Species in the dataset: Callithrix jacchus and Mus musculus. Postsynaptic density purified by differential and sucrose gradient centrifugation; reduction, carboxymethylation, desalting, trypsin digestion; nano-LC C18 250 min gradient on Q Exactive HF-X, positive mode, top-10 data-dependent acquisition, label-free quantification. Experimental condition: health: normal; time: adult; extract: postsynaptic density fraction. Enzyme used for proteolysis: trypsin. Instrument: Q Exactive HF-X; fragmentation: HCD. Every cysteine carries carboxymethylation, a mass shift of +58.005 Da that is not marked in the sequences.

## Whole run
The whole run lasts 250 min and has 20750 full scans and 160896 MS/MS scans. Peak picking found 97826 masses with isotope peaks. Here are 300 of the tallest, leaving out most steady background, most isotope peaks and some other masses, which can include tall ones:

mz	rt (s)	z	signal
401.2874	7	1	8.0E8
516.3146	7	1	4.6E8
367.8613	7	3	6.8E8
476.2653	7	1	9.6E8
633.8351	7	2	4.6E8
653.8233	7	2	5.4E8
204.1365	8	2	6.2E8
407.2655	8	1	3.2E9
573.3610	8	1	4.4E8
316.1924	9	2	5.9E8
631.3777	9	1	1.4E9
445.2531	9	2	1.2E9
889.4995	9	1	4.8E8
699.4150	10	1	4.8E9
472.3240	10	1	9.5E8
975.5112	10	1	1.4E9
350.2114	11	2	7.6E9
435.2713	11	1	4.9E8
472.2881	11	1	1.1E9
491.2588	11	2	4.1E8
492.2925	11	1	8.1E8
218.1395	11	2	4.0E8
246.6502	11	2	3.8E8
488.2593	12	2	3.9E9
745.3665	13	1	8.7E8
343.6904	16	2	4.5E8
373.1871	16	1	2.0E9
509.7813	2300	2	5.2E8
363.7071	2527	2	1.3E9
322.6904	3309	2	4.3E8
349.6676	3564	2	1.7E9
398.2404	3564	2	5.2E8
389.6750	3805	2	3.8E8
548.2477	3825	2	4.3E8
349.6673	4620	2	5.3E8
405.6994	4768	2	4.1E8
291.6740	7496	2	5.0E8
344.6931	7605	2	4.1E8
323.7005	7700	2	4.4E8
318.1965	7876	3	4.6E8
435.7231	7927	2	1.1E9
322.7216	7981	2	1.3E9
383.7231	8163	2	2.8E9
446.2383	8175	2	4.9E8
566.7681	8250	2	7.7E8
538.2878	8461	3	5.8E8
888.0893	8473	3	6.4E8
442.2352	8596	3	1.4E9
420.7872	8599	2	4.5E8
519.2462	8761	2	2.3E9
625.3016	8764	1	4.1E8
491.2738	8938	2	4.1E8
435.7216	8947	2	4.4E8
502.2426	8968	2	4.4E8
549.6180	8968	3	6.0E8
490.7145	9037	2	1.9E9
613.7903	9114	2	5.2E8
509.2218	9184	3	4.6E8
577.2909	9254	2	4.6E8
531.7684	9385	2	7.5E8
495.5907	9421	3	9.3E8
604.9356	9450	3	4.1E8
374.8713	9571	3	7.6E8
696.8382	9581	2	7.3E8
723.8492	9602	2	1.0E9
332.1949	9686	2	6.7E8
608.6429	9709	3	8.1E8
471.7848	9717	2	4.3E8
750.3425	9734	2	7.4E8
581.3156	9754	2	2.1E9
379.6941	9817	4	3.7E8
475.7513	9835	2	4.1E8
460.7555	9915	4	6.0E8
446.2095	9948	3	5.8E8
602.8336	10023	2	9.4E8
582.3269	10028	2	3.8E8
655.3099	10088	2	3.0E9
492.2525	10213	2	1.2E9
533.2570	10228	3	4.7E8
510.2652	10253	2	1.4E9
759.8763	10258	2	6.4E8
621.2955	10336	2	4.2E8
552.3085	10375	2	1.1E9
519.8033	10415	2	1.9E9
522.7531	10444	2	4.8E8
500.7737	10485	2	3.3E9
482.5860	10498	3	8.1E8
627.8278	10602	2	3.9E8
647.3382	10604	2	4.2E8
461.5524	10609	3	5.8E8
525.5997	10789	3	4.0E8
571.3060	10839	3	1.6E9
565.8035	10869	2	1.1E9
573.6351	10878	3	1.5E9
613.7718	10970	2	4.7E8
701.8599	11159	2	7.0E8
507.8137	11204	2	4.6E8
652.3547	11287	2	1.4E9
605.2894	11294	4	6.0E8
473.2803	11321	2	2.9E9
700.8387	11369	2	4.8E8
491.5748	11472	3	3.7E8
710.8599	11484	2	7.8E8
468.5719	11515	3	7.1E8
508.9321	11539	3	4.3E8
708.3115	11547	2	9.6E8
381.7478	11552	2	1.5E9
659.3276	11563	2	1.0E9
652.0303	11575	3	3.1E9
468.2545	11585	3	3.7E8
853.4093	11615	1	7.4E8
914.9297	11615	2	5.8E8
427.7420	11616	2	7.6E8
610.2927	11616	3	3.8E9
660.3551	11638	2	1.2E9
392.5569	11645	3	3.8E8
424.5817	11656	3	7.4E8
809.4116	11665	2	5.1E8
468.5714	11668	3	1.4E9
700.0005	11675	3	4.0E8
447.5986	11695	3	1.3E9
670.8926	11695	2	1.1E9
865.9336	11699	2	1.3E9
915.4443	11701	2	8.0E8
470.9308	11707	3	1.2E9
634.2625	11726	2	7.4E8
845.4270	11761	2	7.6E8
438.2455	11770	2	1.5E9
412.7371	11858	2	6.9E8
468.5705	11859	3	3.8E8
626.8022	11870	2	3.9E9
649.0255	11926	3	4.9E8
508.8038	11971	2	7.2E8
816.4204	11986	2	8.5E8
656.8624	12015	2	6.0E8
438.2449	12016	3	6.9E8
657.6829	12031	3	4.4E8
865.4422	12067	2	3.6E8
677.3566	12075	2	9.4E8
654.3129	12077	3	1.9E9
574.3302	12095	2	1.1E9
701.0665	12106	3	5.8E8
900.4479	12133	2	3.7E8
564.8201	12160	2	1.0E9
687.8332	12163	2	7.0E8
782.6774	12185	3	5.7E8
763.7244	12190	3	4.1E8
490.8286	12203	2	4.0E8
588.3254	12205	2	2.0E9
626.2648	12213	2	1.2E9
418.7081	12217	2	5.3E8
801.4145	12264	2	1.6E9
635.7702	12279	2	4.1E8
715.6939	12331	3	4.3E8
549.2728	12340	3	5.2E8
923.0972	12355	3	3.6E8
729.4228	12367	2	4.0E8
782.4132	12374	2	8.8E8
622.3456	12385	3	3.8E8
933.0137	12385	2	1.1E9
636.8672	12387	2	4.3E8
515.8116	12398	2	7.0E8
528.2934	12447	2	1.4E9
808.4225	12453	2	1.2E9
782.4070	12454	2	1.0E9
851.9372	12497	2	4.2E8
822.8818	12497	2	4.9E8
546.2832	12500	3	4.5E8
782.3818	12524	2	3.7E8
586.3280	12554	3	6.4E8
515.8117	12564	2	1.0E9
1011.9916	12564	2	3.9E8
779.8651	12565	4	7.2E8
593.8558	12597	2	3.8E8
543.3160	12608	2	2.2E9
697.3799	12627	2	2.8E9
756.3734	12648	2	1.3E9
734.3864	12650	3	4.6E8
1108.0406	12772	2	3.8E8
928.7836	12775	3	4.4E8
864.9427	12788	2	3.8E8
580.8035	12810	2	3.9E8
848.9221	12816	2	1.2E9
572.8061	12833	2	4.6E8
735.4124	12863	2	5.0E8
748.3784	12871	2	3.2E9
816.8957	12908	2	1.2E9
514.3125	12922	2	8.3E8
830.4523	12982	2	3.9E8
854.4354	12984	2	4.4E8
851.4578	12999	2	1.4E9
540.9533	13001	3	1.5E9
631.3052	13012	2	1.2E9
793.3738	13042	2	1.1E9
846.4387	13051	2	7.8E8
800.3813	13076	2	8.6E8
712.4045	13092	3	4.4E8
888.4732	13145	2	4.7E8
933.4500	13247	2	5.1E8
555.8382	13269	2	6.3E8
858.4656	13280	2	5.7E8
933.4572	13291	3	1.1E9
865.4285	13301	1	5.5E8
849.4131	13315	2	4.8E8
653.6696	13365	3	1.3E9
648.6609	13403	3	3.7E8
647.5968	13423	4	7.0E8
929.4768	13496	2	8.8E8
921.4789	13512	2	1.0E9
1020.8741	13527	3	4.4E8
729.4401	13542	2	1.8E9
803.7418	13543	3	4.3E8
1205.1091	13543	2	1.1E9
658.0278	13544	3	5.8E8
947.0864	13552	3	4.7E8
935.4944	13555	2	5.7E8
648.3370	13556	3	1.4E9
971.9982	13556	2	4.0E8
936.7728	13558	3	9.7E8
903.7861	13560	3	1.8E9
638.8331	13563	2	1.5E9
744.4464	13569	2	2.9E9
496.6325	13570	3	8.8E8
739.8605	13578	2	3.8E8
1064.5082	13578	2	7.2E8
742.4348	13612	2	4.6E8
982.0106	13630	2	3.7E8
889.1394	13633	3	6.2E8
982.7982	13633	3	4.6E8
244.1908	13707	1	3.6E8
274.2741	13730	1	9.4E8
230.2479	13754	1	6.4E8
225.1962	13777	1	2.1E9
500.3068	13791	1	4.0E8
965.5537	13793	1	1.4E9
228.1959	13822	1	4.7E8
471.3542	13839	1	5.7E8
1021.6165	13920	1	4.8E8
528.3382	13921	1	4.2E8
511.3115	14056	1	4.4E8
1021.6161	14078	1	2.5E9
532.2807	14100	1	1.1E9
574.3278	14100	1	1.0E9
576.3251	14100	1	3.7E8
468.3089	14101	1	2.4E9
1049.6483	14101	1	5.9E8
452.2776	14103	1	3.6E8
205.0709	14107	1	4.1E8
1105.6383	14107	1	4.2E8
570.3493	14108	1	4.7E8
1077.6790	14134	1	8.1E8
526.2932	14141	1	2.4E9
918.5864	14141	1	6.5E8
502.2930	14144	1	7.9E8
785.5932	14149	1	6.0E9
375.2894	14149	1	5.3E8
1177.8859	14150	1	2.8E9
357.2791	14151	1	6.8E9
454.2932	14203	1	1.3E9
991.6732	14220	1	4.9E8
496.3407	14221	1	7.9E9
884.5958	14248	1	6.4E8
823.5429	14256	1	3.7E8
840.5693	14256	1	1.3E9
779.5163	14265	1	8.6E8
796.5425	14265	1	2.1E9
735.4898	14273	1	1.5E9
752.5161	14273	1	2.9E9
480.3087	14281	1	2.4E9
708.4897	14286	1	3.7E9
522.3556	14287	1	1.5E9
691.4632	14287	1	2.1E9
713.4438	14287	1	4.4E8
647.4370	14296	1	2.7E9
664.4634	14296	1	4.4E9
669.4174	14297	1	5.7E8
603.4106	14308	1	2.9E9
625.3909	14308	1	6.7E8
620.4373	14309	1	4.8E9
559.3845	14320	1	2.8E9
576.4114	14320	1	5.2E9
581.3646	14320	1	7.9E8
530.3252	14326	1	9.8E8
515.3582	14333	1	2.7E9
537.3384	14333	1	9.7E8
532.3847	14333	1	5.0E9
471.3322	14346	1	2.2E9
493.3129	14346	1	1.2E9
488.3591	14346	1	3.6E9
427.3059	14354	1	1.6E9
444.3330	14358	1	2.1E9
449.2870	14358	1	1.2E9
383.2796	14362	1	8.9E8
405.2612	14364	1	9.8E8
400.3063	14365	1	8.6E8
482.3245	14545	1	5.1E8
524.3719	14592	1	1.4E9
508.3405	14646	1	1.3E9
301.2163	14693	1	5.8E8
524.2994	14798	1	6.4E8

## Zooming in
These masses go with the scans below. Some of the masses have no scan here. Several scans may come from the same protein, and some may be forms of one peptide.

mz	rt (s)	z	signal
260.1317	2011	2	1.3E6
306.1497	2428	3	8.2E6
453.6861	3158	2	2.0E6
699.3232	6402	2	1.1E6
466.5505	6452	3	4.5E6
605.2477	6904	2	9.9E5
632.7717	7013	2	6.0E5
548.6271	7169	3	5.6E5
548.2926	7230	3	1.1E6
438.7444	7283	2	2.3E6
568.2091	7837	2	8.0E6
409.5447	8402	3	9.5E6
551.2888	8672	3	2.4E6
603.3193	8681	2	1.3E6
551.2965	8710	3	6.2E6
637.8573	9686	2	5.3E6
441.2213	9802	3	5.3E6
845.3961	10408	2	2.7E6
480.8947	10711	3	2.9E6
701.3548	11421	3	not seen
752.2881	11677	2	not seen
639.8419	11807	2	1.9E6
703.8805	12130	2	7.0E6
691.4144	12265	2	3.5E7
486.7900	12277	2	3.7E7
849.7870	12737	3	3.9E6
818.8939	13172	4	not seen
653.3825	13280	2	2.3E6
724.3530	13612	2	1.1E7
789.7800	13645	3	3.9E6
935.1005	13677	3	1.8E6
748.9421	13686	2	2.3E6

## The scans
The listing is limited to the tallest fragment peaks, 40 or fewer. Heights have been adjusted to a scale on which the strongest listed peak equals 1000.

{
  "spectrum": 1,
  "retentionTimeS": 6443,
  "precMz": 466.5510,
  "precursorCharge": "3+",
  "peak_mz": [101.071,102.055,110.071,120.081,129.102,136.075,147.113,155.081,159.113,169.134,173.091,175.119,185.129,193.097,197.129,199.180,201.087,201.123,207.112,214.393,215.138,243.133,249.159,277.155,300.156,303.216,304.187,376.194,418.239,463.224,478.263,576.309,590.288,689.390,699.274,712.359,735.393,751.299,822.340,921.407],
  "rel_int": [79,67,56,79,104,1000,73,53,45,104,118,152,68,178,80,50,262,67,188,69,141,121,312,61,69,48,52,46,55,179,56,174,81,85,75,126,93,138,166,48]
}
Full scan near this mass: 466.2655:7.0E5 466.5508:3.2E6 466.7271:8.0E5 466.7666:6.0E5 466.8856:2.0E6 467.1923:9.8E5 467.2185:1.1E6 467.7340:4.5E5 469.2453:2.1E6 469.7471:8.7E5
Match: YLAEVACGDDRK
Conf.: confident, 99%
Alternatives: none close
Protein: 14-3-3 protein theta (YWHAQ, A0A8I4A0C2)
Identified fragments: Imm-E (102.055), y1-H2O+ (129.102), Imm-Y (136.075), y1+ (147.113), internal AE-CO (173.091), internal LA (185.129), internal AE (201.087), a2+ (249.159), b2+ (277.155), internal AEV (300.156), y2+ (303.216), y3+ (418.239), b5+ (576.309), y5+ (590.288), y6+ (751.299), y7+ (822.340), y8+ (921.407)

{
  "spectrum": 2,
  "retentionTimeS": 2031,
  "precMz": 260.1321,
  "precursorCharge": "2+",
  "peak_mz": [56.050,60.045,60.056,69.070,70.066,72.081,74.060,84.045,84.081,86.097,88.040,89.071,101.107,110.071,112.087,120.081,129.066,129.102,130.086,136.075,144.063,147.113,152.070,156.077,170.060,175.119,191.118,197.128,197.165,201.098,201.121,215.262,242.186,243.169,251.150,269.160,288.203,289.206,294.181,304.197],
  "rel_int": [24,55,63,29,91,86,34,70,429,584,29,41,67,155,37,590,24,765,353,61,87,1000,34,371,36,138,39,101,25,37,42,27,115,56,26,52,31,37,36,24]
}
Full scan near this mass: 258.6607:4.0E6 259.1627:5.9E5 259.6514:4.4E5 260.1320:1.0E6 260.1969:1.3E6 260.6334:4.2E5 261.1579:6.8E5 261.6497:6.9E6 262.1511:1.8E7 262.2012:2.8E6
Match: unknown

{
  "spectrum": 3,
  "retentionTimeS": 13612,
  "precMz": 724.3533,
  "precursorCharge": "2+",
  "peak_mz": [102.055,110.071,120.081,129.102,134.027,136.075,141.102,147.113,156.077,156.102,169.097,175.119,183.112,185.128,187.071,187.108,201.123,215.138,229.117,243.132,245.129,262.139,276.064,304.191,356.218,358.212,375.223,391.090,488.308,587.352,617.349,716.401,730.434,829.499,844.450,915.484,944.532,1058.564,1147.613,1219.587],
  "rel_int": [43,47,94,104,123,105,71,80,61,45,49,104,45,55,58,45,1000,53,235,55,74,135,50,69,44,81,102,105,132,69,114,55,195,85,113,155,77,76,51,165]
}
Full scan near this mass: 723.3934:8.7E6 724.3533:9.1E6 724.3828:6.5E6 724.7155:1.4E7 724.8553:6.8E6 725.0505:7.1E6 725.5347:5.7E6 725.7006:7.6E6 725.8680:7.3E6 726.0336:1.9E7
Match: DICNDVLELLDK
Conf.: confident, 99%
Alternatives: none close
Protein: Tyrosine 3-monooxygenase/tryptophan 5-monooxygenase activation protein beta (YWHAB, A0A8I3VVN7)
Identified fragments: Imm-E (102.055), y1-H2O+ (129.102), y1+ (147.113), a2+ (201.123), internal LE-CO (215.138), b2+ (229.117), internal LE (243.132), y2+ (262.139), internal CN (276.064), internal LEL (356.218), y3+ (375.223), internal CND (391.090), y4+ (488.308), y5+ (617.349), y6+ (730.434), y7+ (829.499), y8+ (944.532), y9+ (1058.564), y10+ (1219.587)

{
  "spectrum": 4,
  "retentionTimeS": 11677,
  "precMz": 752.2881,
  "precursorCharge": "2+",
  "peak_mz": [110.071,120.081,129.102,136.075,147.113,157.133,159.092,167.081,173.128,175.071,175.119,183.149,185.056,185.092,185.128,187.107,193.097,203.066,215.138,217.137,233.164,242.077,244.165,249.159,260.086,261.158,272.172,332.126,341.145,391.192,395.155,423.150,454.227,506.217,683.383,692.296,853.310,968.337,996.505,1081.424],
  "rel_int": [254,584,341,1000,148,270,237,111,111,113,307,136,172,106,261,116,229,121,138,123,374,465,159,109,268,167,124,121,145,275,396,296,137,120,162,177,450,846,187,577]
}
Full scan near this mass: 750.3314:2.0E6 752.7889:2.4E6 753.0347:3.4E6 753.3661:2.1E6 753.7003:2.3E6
Match: DSGYIDCWDSER
Conf.: confident, 99%
Alternatives: none close
Protein: LIM and calponin homology domains 1 (LIMCH1, F7HP10)
Identified fragments: Imm-Y (136.075), Imm-W (159.092), a2+ (175.071), y1+ (175.119), b2-H2O+ (185.056), b2+ (203.066), b3-H2O+ (242.077), b3+ (260.086), y3+ (391.192), a4+ (395.155), b4+ (423.150), y4+ (506.217), y5+ (692.296), y6+ (853.310), y7+ (968.337), y8+ (1081.424)

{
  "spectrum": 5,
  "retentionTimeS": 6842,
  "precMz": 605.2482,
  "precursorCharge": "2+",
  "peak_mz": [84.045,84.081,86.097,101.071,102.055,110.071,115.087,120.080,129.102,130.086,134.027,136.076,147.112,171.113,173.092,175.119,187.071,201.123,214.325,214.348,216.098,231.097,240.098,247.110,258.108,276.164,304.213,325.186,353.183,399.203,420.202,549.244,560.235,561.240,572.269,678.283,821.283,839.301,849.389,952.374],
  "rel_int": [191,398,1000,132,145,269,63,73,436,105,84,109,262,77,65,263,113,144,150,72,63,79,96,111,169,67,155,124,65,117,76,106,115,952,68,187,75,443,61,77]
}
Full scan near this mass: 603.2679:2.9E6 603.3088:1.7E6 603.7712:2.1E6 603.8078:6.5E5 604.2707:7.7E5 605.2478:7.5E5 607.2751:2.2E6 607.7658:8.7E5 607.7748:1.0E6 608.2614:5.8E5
Match: EGALCEENMR
Conf.: confident, 99%
Alternatives: none close
Protein: Elongation factor 2 (EEF2, A0SXL6)
Identified fragments: Imm-E-H2O (84.045), Imm-L/I (86.097), a1+ (102.055), y1+ (175.119), b2+ (187.071), b3-H2O+ (240.098), b3+ (258.108), b4-H2O+ (353.183), y3+ (420.202), y4+ (549.244), y5+ (678.283), y6-H2O+ (821.283), y6+ (839.301)

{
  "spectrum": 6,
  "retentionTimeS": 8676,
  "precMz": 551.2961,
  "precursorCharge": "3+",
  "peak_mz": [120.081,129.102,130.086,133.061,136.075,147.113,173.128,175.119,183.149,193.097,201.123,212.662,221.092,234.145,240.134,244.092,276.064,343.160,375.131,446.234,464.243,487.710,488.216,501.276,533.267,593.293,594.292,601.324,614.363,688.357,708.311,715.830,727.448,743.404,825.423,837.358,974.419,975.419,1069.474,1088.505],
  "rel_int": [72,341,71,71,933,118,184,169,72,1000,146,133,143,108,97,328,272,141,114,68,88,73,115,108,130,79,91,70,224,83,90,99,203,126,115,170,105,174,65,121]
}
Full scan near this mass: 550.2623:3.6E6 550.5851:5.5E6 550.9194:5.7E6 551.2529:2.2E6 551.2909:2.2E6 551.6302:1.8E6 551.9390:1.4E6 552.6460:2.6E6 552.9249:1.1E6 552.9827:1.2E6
Match: GSLTQGALVHSGNPVSK
Conf.: fairly confident, 90%
Alternatives: none close
Protein: LIM and calponin homology domains 1 (LIMCH1, F7HP10)
Identified fragments: y1-H2O+ (129.102), y1-NH3+ (130.086), y1+ (147.113), y2+ (234.145), b3-H2O+ (240.134), y6+ (601.324), y7+ (688.357), y8+ (825.423)

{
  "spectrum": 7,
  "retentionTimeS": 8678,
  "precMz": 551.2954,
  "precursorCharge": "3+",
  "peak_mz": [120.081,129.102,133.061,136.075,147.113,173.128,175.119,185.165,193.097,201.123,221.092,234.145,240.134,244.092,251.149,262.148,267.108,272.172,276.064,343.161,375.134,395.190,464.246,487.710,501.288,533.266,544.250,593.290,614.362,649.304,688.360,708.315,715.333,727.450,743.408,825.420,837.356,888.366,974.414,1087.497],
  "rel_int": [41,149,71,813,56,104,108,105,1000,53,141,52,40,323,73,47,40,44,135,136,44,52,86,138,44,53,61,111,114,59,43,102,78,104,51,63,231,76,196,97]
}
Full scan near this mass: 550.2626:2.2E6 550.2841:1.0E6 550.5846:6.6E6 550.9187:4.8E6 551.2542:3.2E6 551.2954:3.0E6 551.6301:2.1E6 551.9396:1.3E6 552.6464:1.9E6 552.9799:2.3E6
The same precursor as scan 6 and at about the same time. Recurring here: that scan's y1+, y2+, y7+ and y8+.
Match: GSLTQGALVHSGNPVSK
Conf.: fairly confident, 90%
Alternatives: none close
Protein: LIM and calponin homology domains 1 (LIMCH1, F7HP10)
Identified fragments: y1-H2O+ (129.102), y1+ (147.113), y2+ (234.145), b3-H2O+ (240.134), y7+ (688.360), y8+ (825.420)

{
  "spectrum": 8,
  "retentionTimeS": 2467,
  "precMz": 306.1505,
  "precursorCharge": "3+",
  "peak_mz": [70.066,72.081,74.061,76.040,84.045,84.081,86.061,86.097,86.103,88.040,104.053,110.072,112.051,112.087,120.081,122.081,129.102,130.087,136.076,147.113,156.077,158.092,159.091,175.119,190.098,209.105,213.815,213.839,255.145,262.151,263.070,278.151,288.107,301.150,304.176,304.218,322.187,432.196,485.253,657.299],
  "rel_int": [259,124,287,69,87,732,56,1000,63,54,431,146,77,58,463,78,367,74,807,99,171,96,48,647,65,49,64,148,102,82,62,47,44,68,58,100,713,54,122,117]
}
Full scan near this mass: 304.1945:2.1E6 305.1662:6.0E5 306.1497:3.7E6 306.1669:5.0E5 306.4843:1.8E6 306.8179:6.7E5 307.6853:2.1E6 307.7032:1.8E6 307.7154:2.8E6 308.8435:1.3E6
Match: MKGDYFR
Conf.: leaning, 75%
Alternatives: none close
Protein: 14-3-3 protein theta (YWHAQ, A0A8I4A0C2) (or a close relative), if the peptide is right
Identified fragments: Imm-K-NH3 (84.081), Imm-D (88.040), Imm-M (104.053), Imm-R-NH3 (112.087), Imm-F (120.081), Imm-Y (136.076), y1-NH3+ (158.092), y1+ (175.119), internal KGD (301.150), y2-H2O+ (304.176), y2+ (322.187), b4+ (432.196), y3+ (485.253), y5+ (657.299)

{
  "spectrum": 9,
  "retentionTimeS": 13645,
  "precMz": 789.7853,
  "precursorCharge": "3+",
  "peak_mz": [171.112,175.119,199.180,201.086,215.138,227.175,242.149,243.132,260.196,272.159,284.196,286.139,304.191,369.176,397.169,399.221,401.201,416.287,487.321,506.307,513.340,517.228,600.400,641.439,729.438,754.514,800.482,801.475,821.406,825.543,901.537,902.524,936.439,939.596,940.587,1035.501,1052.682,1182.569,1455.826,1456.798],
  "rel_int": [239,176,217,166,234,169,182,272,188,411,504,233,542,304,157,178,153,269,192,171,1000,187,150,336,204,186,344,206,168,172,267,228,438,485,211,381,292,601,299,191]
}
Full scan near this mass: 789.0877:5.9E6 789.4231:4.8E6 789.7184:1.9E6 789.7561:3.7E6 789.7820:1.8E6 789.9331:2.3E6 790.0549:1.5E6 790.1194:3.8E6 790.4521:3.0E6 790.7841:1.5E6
Match: TGLENGILLCELLNAIKPGLVK at M+1
Conf.: fairly confident, 85%
Alternatives: none close
Protein: LIM and calponin homology domains 1 (LIMCH1, F7HP10)
Identified fragments: b3+ (272.159), internal GIL (284.196), b4+ (401.201), y4+ (416.287), y5+ (513.340), y6+ (641.439), y7+ (754.514), y8+ (825.543), y9+ (939.596), y10+ (1052.682), y13+ (1455.826)

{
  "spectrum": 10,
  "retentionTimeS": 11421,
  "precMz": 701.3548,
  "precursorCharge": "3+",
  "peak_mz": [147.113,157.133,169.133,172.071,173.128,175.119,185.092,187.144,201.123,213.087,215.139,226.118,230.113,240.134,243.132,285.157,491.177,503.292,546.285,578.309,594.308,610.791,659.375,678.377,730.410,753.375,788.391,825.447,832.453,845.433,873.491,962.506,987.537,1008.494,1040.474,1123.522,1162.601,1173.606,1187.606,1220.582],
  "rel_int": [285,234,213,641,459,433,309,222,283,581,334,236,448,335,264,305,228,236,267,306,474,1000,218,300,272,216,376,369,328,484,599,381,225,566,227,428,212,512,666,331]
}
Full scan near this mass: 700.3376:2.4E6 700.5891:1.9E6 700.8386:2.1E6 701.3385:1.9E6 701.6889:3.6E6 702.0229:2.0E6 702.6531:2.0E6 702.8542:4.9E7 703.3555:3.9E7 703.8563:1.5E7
Match: GNIELATSEPQHFTTTVTR
Conf.: fairly confident, 90%
Alternatives: none close
Protein: LIM and calponin homology domains 1 (LIMCH1, F7HP10)
Identified fragments: b2+ (172.071), y1+ (175.119), b3+ (285.157), y10++ (594.308), y6+ (678.377), y14++ (788.391), y7+ (825.447), y8+ (962.506), b11-NH3+ (1123.522), y10+ (1187.606)

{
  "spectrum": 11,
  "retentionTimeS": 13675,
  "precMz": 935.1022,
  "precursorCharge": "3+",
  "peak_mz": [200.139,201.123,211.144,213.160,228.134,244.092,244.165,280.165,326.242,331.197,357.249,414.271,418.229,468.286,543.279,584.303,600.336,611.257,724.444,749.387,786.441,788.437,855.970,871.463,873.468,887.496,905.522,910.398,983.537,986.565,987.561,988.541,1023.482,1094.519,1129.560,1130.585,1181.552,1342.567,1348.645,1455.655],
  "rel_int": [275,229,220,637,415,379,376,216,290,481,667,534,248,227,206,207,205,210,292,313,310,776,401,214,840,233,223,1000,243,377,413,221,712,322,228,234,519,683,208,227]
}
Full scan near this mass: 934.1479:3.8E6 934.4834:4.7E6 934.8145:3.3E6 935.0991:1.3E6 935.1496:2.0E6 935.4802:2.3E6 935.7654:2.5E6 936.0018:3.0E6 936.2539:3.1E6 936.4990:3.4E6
Match: VLIFTSPCSVDQLCSALCSMLSSPK
Conf.: confident, 99%
Alternatives: none close
Protein: Tuberin (TSC2, U3EML3)
Identified fragments: internal LS (201.123), b2+ (213.160), internal DQ (244.092), y2+ (244.165), b3+ (326.242), y3+ (331.197), y4+ (418.229), y7+ (749.387), y8+ (910.398), y9+ (1023.482), y10+ (1094.519), y11+ (1181.552), y12+ (1342.567), b12+ (1348.645), y13+ (1455.655)
Likely also present: VVGTEALIHAVLHLEQVLTTGGGWQDQVGGLM(ox)PGIK (4+, m/z 935.75): y4+ (414.271), y8+ (788.437), y9+ (887.496), y11+ (1130.585)

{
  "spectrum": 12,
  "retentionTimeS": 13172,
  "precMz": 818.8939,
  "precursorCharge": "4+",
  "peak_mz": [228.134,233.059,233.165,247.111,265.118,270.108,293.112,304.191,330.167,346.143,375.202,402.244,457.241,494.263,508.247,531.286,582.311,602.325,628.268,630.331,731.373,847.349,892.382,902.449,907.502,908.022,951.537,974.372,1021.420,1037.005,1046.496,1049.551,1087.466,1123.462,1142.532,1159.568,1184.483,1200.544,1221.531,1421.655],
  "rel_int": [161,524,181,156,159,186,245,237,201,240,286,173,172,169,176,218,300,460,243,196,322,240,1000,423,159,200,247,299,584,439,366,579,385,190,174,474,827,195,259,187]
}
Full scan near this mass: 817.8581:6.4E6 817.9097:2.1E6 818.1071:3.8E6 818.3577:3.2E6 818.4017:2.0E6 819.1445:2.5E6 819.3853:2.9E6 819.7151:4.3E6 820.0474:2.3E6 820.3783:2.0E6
Match: CVFDHWQILPGDPFDNTSRPSQVVAETR
Conf.: tentative, 60%
Alternatives: none close
Protein: Elongation factor 2 (EEF2, A0SXL6), if the peptide is right
Identified fragments: y16++ (902.449), b7+ (974.372), y19++ (1037.005), b8+ (1087.466), b9+ (1200.544)

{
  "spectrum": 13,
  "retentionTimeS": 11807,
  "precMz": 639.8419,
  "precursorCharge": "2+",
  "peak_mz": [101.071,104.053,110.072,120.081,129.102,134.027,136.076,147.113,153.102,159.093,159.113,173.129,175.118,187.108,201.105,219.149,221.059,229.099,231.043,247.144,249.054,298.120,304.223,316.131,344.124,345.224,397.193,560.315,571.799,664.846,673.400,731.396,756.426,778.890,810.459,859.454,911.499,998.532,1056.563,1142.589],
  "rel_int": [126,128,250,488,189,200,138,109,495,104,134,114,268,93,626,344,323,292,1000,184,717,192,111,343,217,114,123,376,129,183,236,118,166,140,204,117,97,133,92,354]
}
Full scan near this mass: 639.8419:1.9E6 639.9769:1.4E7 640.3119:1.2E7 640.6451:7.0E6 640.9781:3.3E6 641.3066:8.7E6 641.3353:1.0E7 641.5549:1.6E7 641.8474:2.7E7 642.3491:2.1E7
Match: FVEFPSSPQLK
Conf.: tentative, 50%
Alternatives: none close
Protein: LIM and calponin homology domains 1 (LIMCH1, F7HP10), if the peptide is right
Identified fragments: Imm-Q (101.071), Imm-F (120.081), y1-H2O+ (129.102), y1+ (147.113), a2+ (219.149), b2+ (247.144), y7+ (756.426)

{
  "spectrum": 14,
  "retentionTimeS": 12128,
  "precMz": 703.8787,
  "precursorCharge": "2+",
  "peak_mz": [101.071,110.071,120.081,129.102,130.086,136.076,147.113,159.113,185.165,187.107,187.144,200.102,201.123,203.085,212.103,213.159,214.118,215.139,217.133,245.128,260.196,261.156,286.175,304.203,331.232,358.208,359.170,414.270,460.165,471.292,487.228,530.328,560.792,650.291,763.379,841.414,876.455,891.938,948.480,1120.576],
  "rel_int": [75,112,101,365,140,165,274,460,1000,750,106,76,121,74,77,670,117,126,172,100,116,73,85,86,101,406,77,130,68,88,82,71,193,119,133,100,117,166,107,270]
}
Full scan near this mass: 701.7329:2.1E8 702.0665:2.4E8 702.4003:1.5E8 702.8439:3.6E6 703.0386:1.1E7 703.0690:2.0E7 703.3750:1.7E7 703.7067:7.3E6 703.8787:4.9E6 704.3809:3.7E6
Match: SVVPFNQYLPNK at M+1
Conf.: confident, 99%
Alternatives: none close
Protein: LIM and calponin homology domains 1 (LIMCH1, F7HP10)
Identified fragments: Imm-Q (101.071), Imm-F (120.081), y1-H2O+ (129.102), y1-NH3+ (130.086), Imm-Y (136.076), y1+ (147.113), a2+ (159.113), b2+ (187.107), internal PN (212.103), internal PF-CO (217.133), internal PF (245.128), y2+ (261.156), b3+ (286.175), y3+ (358.208), internal PFN (359.170), y4+ (471.292), internal PFNQ (487.228), y9++ (560.792), internal PFNQY (650.291), internal PFNQYL (763.379), y7+ (876.455), y9+ (1120.576)

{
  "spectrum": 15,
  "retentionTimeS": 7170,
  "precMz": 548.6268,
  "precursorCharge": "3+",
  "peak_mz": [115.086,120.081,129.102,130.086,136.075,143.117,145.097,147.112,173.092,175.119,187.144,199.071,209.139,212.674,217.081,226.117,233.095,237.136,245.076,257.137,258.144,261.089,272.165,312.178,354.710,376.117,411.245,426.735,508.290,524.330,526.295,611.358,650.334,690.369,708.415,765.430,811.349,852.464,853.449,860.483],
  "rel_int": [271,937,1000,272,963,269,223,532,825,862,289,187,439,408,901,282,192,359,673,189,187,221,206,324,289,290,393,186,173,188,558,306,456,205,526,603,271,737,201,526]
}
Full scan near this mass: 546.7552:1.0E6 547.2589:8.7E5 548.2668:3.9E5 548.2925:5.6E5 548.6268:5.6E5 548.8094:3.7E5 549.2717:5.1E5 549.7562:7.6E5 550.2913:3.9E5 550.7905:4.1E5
Match: KPNSVPQELTATTEK at M+1
Conf.: fairly confident, 90%
Alternatives: none close
Protein: LIM and calponin homology domains 1 (LIMCH1, F7HP10)
Identified fragments: y1-H2O+ (129.102), y1-NH3+ (130.086), y1+ (147.112), y2-H2O+ (258.144), b6++ (312.178), b5-H2O+ (508.290), b5+ (526.295), y6+ (650.334)

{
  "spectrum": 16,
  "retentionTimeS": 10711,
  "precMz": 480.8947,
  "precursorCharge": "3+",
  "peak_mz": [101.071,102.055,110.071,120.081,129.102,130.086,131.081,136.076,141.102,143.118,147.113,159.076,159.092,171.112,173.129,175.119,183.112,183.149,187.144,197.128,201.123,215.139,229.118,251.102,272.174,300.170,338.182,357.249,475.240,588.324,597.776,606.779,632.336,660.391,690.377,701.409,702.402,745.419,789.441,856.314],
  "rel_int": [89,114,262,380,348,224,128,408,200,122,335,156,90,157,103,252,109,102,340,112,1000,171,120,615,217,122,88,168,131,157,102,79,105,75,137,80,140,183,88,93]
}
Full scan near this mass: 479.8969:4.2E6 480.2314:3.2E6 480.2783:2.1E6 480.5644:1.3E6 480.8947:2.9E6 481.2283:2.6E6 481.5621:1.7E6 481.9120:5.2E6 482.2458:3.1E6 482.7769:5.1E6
Match: DLEEDHACIPIK
Conf.: fairly confident, 90%
Alternatives: none close
Protein: Elongation factor 2 (EEF2, A0SXL6)
Identified fragments: Imm-E (102.055), Imm-H (110.071), y1-H2O+ (129.102), y1-NH3+ (130.086), y1+ (147.113), a2+ (201.123), b2+ (229.118), y3+ (357.249), y10-H2O++ (597.776), y10++ (606.779)

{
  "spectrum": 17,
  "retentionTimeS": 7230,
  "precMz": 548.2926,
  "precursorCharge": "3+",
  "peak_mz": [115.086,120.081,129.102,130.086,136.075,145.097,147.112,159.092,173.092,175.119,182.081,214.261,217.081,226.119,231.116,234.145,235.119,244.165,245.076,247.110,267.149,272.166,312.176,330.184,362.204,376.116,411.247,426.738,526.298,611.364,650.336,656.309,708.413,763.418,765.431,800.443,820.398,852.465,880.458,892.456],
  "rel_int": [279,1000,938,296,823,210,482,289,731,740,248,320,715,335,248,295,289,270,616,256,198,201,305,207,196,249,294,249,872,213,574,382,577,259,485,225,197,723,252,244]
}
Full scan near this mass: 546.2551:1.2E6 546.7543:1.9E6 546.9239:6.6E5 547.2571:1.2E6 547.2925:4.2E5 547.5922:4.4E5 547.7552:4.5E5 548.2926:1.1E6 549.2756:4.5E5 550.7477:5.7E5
Match: KPNSVPQELTATTEK
Conf.: fairly confident, 90%
Alternatives: none close
Protein: LIM and calponin homology domains 1 (LIMCH1, F7HP10)
Identified fragments: y1-H2O+ (129.102), y1-NH3+ (130.086), y1+ (147.112), y4-NH3++ (231.116), b6++ (312.176), b5+ (526.298), y6+ (650.336), y7+ (763.418), b8+ (880.458), y8+ (892.456)

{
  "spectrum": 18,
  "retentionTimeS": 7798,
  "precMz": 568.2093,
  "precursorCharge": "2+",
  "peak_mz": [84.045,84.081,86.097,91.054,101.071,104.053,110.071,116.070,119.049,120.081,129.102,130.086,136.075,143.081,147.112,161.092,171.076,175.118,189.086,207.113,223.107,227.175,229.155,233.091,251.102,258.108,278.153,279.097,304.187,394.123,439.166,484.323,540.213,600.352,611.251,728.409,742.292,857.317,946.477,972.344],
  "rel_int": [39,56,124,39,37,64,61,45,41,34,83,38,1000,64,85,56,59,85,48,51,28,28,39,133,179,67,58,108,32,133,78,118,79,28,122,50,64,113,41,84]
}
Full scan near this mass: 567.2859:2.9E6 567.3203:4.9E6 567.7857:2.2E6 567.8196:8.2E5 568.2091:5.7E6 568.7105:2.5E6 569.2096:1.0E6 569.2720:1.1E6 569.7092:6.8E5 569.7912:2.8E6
Match: YDDMATCMK
Conf.: confident, 99%
Alternatives: none close
Protein: 14-3-3 protein theta (YWHAQ, A0A8I4A0C2)
Identified fragments: Imm-K-NH3 (84.081), Imm-M (104.053), y1-H2O+ (129.102), y1-NH3+ (130.086), Imm-Y (136.075), y1+ (147.112), a2+ (251.102), y2+ (278.153), b2+ (279.097), b3+ (394.123), y3+ (439.166), y4+ (540.213), y5+ (611.251), y6+ (742.292), y7+ (857.317), y8+ (972.344)

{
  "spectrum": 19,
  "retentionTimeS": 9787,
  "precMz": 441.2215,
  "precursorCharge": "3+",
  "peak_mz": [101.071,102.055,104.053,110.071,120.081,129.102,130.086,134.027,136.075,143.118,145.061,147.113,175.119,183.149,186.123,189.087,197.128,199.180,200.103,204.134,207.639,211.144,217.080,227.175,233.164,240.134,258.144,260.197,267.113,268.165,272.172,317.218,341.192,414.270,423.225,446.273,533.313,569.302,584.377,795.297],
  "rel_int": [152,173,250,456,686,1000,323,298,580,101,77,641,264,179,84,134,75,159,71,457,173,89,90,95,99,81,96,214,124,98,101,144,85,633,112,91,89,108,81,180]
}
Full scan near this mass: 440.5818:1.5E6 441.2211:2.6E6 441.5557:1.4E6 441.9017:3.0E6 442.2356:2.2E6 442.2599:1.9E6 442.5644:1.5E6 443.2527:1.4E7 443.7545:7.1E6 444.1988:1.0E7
Match: KLCSSCGLPLGK
Conf.: confident, 99%
Alternatives: none close
Protein: LIM and calponin homology domains 1 (LIMCH1, F7HP10)
Identified fragments: y1-H2O+ (129.102), y1-NH3+ (130.086), y1+ (147.113), y2-H2O+ (186.123), y2+ (204.134), y4++ (207.639), internal GLP (268.165), y3+ (317.218), y4+ (414.270), y6+ (584.377), b7+ (795.297)

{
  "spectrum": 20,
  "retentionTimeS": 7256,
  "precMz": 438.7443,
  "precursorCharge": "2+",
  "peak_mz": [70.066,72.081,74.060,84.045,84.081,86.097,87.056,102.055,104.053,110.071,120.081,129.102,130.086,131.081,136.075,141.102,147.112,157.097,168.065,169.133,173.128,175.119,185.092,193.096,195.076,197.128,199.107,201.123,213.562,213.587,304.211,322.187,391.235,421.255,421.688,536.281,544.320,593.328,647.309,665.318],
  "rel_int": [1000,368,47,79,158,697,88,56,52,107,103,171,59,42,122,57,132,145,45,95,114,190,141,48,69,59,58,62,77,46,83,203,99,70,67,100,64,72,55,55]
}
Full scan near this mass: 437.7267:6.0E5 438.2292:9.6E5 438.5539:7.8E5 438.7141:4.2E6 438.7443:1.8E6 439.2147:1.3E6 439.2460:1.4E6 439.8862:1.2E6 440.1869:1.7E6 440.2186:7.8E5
Match: SPVTTPFK
Conf.: confident, 98%
Alternatives: none close
Protein: LIM and calponin homology domains 1 (LIMCH1, F7HP10)
Identified fragments: Imm-P (70.066), Imm-V (72.081), Imm-T (74.060), Imm-K-NH3 (84.081), Imm-F (120.081), y1-H2O+ (129.102), y1-NH3+ (130.086), y1+ (147.112), a2+ (157.097), b2+ (185.092), y3+ (391.235), y5+ (593.328)

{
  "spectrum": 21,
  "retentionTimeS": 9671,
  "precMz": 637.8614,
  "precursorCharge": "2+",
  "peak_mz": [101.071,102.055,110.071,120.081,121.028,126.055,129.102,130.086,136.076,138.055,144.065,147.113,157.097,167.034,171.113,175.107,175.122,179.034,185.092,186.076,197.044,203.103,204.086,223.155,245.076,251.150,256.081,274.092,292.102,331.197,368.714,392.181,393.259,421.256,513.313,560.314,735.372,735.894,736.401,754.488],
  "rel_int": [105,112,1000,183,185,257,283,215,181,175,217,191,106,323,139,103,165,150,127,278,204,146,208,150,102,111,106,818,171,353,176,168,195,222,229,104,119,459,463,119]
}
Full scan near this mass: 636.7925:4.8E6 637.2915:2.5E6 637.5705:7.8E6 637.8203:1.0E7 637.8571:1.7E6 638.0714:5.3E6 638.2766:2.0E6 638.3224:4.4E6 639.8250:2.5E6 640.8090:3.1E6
Match: EDLYLKPIQR
Conf.: doubtful, 35%
Alternatives: none close
Protein: Elongation factor 2 (EEF2, A0SXL6), if the peptide is right
Identified fragments: Imm-Q (101.071), a1+ (102.055), Imm-Y (136.076), y1+ (175.122), b2+ (245.076), y4+ (513.313), y6+ (754.488)

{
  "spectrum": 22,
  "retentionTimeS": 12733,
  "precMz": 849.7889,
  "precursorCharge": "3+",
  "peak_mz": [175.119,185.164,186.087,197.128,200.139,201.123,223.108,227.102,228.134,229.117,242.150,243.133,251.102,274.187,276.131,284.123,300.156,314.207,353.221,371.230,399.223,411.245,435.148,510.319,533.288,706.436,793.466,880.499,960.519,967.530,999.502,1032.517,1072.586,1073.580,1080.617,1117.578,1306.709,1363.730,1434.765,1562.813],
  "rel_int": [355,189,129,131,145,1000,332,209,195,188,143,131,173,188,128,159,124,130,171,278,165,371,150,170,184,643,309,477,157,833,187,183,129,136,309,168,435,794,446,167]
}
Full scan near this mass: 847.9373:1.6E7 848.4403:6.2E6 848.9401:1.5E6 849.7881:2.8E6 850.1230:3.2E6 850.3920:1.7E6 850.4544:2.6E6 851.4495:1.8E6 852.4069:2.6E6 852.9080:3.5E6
Match: SLLGLDSGELQAGPELSSSPVVHVR
Conf.: confident, 99%
Alternatives: none close
Protein: Tuberin (TSC2, U3EML3)
Identified fragments: y1+ (175.119), internal PV (197.128), b2+ (201.123), internal PE (227.102), internal LD (229.117), internal LQ (242.150), internal EL (243.133), y2+ (274.187), internal GPE (284.123), internal GEL (300.156), b3+ (314.207), b4-H2O+ (353.221), b4+ (371.230), internal LGLD (399.223), y3+ (411.245), y4+ (510.319), y6+ (706.436), y7+ (793.466), y8+ (880.499), y9+ (967.530), y20++ (1032.517), y10+ (1080.617), y22++ (1117.578), y12+ (1306.709), y13+ (1363.730), y14+ (1434.765), y15+ (1562.813)

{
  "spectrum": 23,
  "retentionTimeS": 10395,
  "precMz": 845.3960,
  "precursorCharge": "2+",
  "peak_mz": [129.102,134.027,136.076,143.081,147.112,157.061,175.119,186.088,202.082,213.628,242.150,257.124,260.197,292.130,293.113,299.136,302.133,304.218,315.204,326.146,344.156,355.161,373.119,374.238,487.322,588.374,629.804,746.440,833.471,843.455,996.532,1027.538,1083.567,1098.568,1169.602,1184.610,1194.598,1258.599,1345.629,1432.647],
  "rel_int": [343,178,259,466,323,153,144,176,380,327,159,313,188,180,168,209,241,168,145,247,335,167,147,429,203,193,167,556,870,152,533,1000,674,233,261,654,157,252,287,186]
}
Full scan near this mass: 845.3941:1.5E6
Match: AANSCTSYSGTTLNLK at M+1
Conf.: confident, 99%
Alternatives: none close
Protein: LIM and calponin homology domains 1 (LIMCH1, F7HP10)
Identified fragments: y1-H2O+ (129.102), Imm-Y (136.076), b2+ (143.081), y1+ (147.112), internal AN (186.088), internal NS (202.082), b3+ (257.124), y2+ (260.197), b4-H2O+ (326.146), b4+ (344.156), y3+ (374.238), y4+ (487.322), y5+ (588.374), y7+ (746.440), y8+ (833.471), y9+ (996.532), y10+ (1083.567), y11+ (1184.610), y12+ (1345.629), y13+ (1432.647)

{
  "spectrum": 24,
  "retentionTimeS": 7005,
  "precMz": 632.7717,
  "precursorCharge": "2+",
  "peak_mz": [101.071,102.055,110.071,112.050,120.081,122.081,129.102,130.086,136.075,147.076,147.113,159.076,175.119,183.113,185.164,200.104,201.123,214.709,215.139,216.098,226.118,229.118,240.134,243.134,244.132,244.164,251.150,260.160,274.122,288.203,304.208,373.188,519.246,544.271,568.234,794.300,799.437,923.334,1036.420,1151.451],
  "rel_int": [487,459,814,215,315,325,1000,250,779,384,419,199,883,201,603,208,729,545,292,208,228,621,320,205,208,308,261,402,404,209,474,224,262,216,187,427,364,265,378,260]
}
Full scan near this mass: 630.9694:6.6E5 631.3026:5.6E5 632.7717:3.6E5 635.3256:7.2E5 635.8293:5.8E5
Match: IDLENCQDEK
Conf.: confident, 99%
Alternatives: none close
Protein: LIM and calponin homology domains 1 (LIMCH1, F7HP10)
Identified fragments: Imm-Q (101.071), Imm-E (102.055), y1-H2O+ (129.102), y1-NH3+ (130.086), y1+ (147.113), a2+ (201.123), b2+ (229.118), y4+ (519.246), y6+ (794.300), y7+ (923.334), y8+ (1036.420), y9+ (1151.451)

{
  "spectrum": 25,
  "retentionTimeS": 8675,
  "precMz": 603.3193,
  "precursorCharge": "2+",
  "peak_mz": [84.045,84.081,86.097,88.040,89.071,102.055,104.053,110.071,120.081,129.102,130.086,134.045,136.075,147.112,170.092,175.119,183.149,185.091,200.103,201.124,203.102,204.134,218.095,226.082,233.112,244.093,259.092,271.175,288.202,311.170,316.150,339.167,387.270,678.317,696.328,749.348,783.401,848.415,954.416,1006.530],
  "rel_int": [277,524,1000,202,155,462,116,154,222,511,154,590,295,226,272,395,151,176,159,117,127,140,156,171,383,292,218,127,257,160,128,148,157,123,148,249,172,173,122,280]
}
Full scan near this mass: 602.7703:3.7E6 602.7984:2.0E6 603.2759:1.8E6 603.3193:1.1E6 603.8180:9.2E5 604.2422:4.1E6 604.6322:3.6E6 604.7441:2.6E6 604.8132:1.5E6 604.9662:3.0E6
Match: unknown

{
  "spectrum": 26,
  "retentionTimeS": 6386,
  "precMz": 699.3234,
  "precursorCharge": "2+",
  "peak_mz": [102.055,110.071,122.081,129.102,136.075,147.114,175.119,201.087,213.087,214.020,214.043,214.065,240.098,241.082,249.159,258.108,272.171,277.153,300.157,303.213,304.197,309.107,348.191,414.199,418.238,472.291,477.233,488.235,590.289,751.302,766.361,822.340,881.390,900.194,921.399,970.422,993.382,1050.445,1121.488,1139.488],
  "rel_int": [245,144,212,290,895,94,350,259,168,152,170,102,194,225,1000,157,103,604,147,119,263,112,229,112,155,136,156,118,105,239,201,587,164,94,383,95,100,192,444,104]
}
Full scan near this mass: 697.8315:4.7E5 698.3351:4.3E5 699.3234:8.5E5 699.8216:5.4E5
Same neutral mass as scan 1, in a different charge state. The peaks in common include that scan's b2+, y1+, y2+, y3+, y5+, y6+, y7+ and y8+.
Match: YLAEVACGDDRK
Conf.: confident, 99%
Alternatives: none close
Protein: 14-3-3 protein theta (YWHAQ, A0A8I4A0C2)
Identified fragments: Imm-E (102.055), y1-H2O+ (129.102), Imm-Y (136.075), y1+ (147.114), internal AE (201.087), a2+ (249.159), b2+ (277.153), internal AEV (300.157), y2+ (303.213), b3+ (348.191), y3+ (418.238), b4+ (477.233), y5+ (590.289), y6+ (751.302), y7+ (822.340), y8+ (921.399), y9+ (1050.445), y10+ (1121.488)

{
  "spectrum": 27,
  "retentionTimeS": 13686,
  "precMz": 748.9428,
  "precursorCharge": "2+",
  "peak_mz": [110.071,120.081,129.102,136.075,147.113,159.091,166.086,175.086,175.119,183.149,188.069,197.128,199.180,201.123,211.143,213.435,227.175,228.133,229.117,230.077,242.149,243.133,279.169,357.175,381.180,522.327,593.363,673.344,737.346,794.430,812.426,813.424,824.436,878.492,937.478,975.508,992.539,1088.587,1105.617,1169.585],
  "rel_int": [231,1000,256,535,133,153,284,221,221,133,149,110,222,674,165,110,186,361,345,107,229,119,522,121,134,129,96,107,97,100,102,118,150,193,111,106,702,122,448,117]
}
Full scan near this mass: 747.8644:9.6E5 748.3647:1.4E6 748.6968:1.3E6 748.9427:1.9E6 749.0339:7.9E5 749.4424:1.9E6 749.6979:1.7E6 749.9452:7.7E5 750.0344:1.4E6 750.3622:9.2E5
Match: LPTPIAGLDNIILF
Conf.: confident, 99%
Alternatives: none close
Protein: LIM and calponin homology domains 1 (LIMCH1, F7HP10)
Identified fragments: Imm-F (120.081), y1+ (166.086), a2+ (183.149), internal II-CO (199.180), internal LD-CO (201.123), b2+ (211.143), internal II (227.175), internal NI (228.133), internal LD (229.117), internal DN (230.077), internal IAG (242.149), y2+ (279.169), internal AGLD (357.175), b5+ (522.327), b6+ (593.363), b9+ (878.492), b10-NH3+ (975.508), b10+ (992.539), b11-NH3+ (1088.587), b11+ (1105.617)

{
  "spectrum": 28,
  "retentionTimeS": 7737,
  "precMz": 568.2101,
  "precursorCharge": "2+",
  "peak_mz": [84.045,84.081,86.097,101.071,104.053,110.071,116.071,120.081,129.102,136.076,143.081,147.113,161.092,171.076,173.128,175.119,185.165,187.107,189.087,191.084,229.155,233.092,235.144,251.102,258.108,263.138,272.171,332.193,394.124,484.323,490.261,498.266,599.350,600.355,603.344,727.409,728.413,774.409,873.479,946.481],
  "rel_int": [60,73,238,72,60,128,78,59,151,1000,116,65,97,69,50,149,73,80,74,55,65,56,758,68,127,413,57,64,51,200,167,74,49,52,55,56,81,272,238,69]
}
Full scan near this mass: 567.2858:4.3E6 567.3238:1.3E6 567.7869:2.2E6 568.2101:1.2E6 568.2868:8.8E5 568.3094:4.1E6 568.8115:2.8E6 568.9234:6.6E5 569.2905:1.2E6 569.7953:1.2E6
Match: YDDMATCMK
Conf.: fairly confident, 90%
Alternatives: none close
Protein: 14-3-3 protein theta (YWHAQ, A0A8I4A0C2)
Identified fragments: Imm-K-NH3 (84.081), Imm-M (104.053), y1-H2O+ (129.102), Imm-Y (136.076), y1+ (147.113), a2+ (251.102), b3+ (394.124)
Likely also present: VYVGNLGTGAGK (2+, m/z 568.31): b2+ (263.138), y4+ (332.193), y6+ (490.261), y7+ (603.344), y9+ (774.409), y10+ (873.479)

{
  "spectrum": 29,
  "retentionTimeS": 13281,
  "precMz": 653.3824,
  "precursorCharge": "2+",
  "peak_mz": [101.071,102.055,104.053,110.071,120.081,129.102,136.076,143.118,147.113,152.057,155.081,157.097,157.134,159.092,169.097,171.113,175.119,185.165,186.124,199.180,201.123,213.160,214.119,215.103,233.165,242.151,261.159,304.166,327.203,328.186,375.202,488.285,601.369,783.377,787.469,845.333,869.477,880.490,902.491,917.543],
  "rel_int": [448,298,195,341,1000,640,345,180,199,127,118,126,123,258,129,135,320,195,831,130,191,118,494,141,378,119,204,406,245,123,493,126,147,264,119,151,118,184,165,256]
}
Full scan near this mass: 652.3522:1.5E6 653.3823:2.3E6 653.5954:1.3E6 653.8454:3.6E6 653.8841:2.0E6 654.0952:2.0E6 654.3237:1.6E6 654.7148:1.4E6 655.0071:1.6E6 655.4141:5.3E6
Match: NVLVTIYWLGK
Conf.: fairly confident, 90%
Alternatives: none close
Protein: LIM and calponin homology domains 1 (LIMCH1, F7HP10)
Identified fragments: y1-H2O+ (129.102), Imm-Y (136.076), y1+ (147.113), Imm-W (159.092), a2+ (186.124), b2+ (214.119), b3+ (327.203), y7+ (880.490)

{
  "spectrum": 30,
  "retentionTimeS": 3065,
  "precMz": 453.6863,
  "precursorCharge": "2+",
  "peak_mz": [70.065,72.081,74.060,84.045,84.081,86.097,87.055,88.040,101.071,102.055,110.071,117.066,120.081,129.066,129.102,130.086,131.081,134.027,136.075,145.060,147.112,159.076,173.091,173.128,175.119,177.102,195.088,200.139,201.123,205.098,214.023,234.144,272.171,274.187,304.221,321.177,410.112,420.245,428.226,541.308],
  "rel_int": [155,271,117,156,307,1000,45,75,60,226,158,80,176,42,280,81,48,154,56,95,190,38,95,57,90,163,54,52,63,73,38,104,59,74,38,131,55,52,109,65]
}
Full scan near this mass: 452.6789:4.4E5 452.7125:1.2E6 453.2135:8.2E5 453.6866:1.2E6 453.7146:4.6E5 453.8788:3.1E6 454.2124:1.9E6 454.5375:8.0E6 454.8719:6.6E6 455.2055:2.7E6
Match: not identified

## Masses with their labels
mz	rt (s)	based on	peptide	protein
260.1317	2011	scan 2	no label	-
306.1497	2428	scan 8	MKGDYFR (uncertain)	YWHAQ (or a close relative), if the peptide is right
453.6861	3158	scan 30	no label	-
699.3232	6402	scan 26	YLAEVACGDDRK	YWHAQ
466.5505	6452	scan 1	YLAEVACGDDRK	YWHAQ
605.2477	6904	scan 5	EGALCEENMR	EEF2
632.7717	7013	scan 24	IDLENCQDEK	LIMCH1
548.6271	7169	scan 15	KPNSVPQELTATTEK at M+1	LIMCH1
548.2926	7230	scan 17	KPNSVPQELTATTEK	LIMCH1
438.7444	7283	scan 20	SPVTTPFK	LIMCH1
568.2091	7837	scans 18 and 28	YDDMATCMK	YWHAQ
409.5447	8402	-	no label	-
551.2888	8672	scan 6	GSLTQGALVHSGNPVSK	LIMCH1
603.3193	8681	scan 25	no label	-
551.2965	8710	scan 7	GSLTQGALVHSGNPVSK	LIMCH1
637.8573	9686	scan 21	EDLYLKPIQR (only a guess)	EEF2, if the peptide is right
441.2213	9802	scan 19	KLCSSCGLPLGK	LIMCH1
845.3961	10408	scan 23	AANSCTSYSGTTLNLK at M+1	LIMCH1
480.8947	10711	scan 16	DLEEDHACIPIK	EEF2
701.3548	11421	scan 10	GNIELATSEPQHFTTTVTR	LIMCH1
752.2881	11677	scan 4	DSGYIDCWDSER	LIMCH1
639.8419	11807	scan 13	FVEFPSSPQLK (uncertain)	LIMCH1, if the peptide is right
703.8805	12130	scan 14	SVVPFNQYLPNK at M+1	LIMCH1
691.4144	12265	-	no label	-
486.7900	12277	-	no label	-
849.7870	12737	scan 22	SLLGLDSGELQAGPELSSSPVVHVR	TSC2
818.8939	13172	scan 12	CVFDHWQILPGDPFDNTSRPSQVVAETR (uncertain)	EEF2, if the peptide is right
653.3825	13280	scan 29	NVLVTIYWLGK	LIMCH1
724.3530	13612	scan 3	DICNDVLELLDK	YWHAB
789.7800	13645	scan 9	TGLENGILLCELLNAIKPGLVK at M+1	LIMCH1
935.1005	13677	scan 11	VLIFTSPCSVDQLCSALCSMLSSPK	TSC2
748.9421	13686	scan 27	LPTPIAGLDNIILF	LIMCH1

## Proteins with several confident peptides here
- Scans 1, 18, 26 and 28: 2 peptides of 14-3-3 protein theta (YWHAQ, A0A8I4A0C2). These scans cover residues 19-27 and 128-139 of its 254 residues. Scan 8 may belong here too.
- Scans 4, 6, 7, 9, 10, 14, 15, 17, 19, 20, 23, 24, 27 and 29: 12 peptides of LIM and calponin homology domains 1 (LIMCH1, F7HP10). These scans cover residues 46-67, 72-85, 125-151, 176-187, 262-273, 1161-1175, 1193-1211, 1324-1331, 1425-1434, 1464-1480 and 1578-1589 of its 1650 residues. Scan 13 may belong here too.
- Scans 5 and 16: 2 peptides of Elongation factor 2 (EEF2, A0SXL6). These scans cover residues 560-571 and 689-698 of its 858 residues. Scans 12 and 21 may belong here too.
- Scans 11 and 22: 2 peptides of Tuberin (TSC2, U3EML3). These scans cover residues 716-740 and 1074-1098 of its 1771 residues.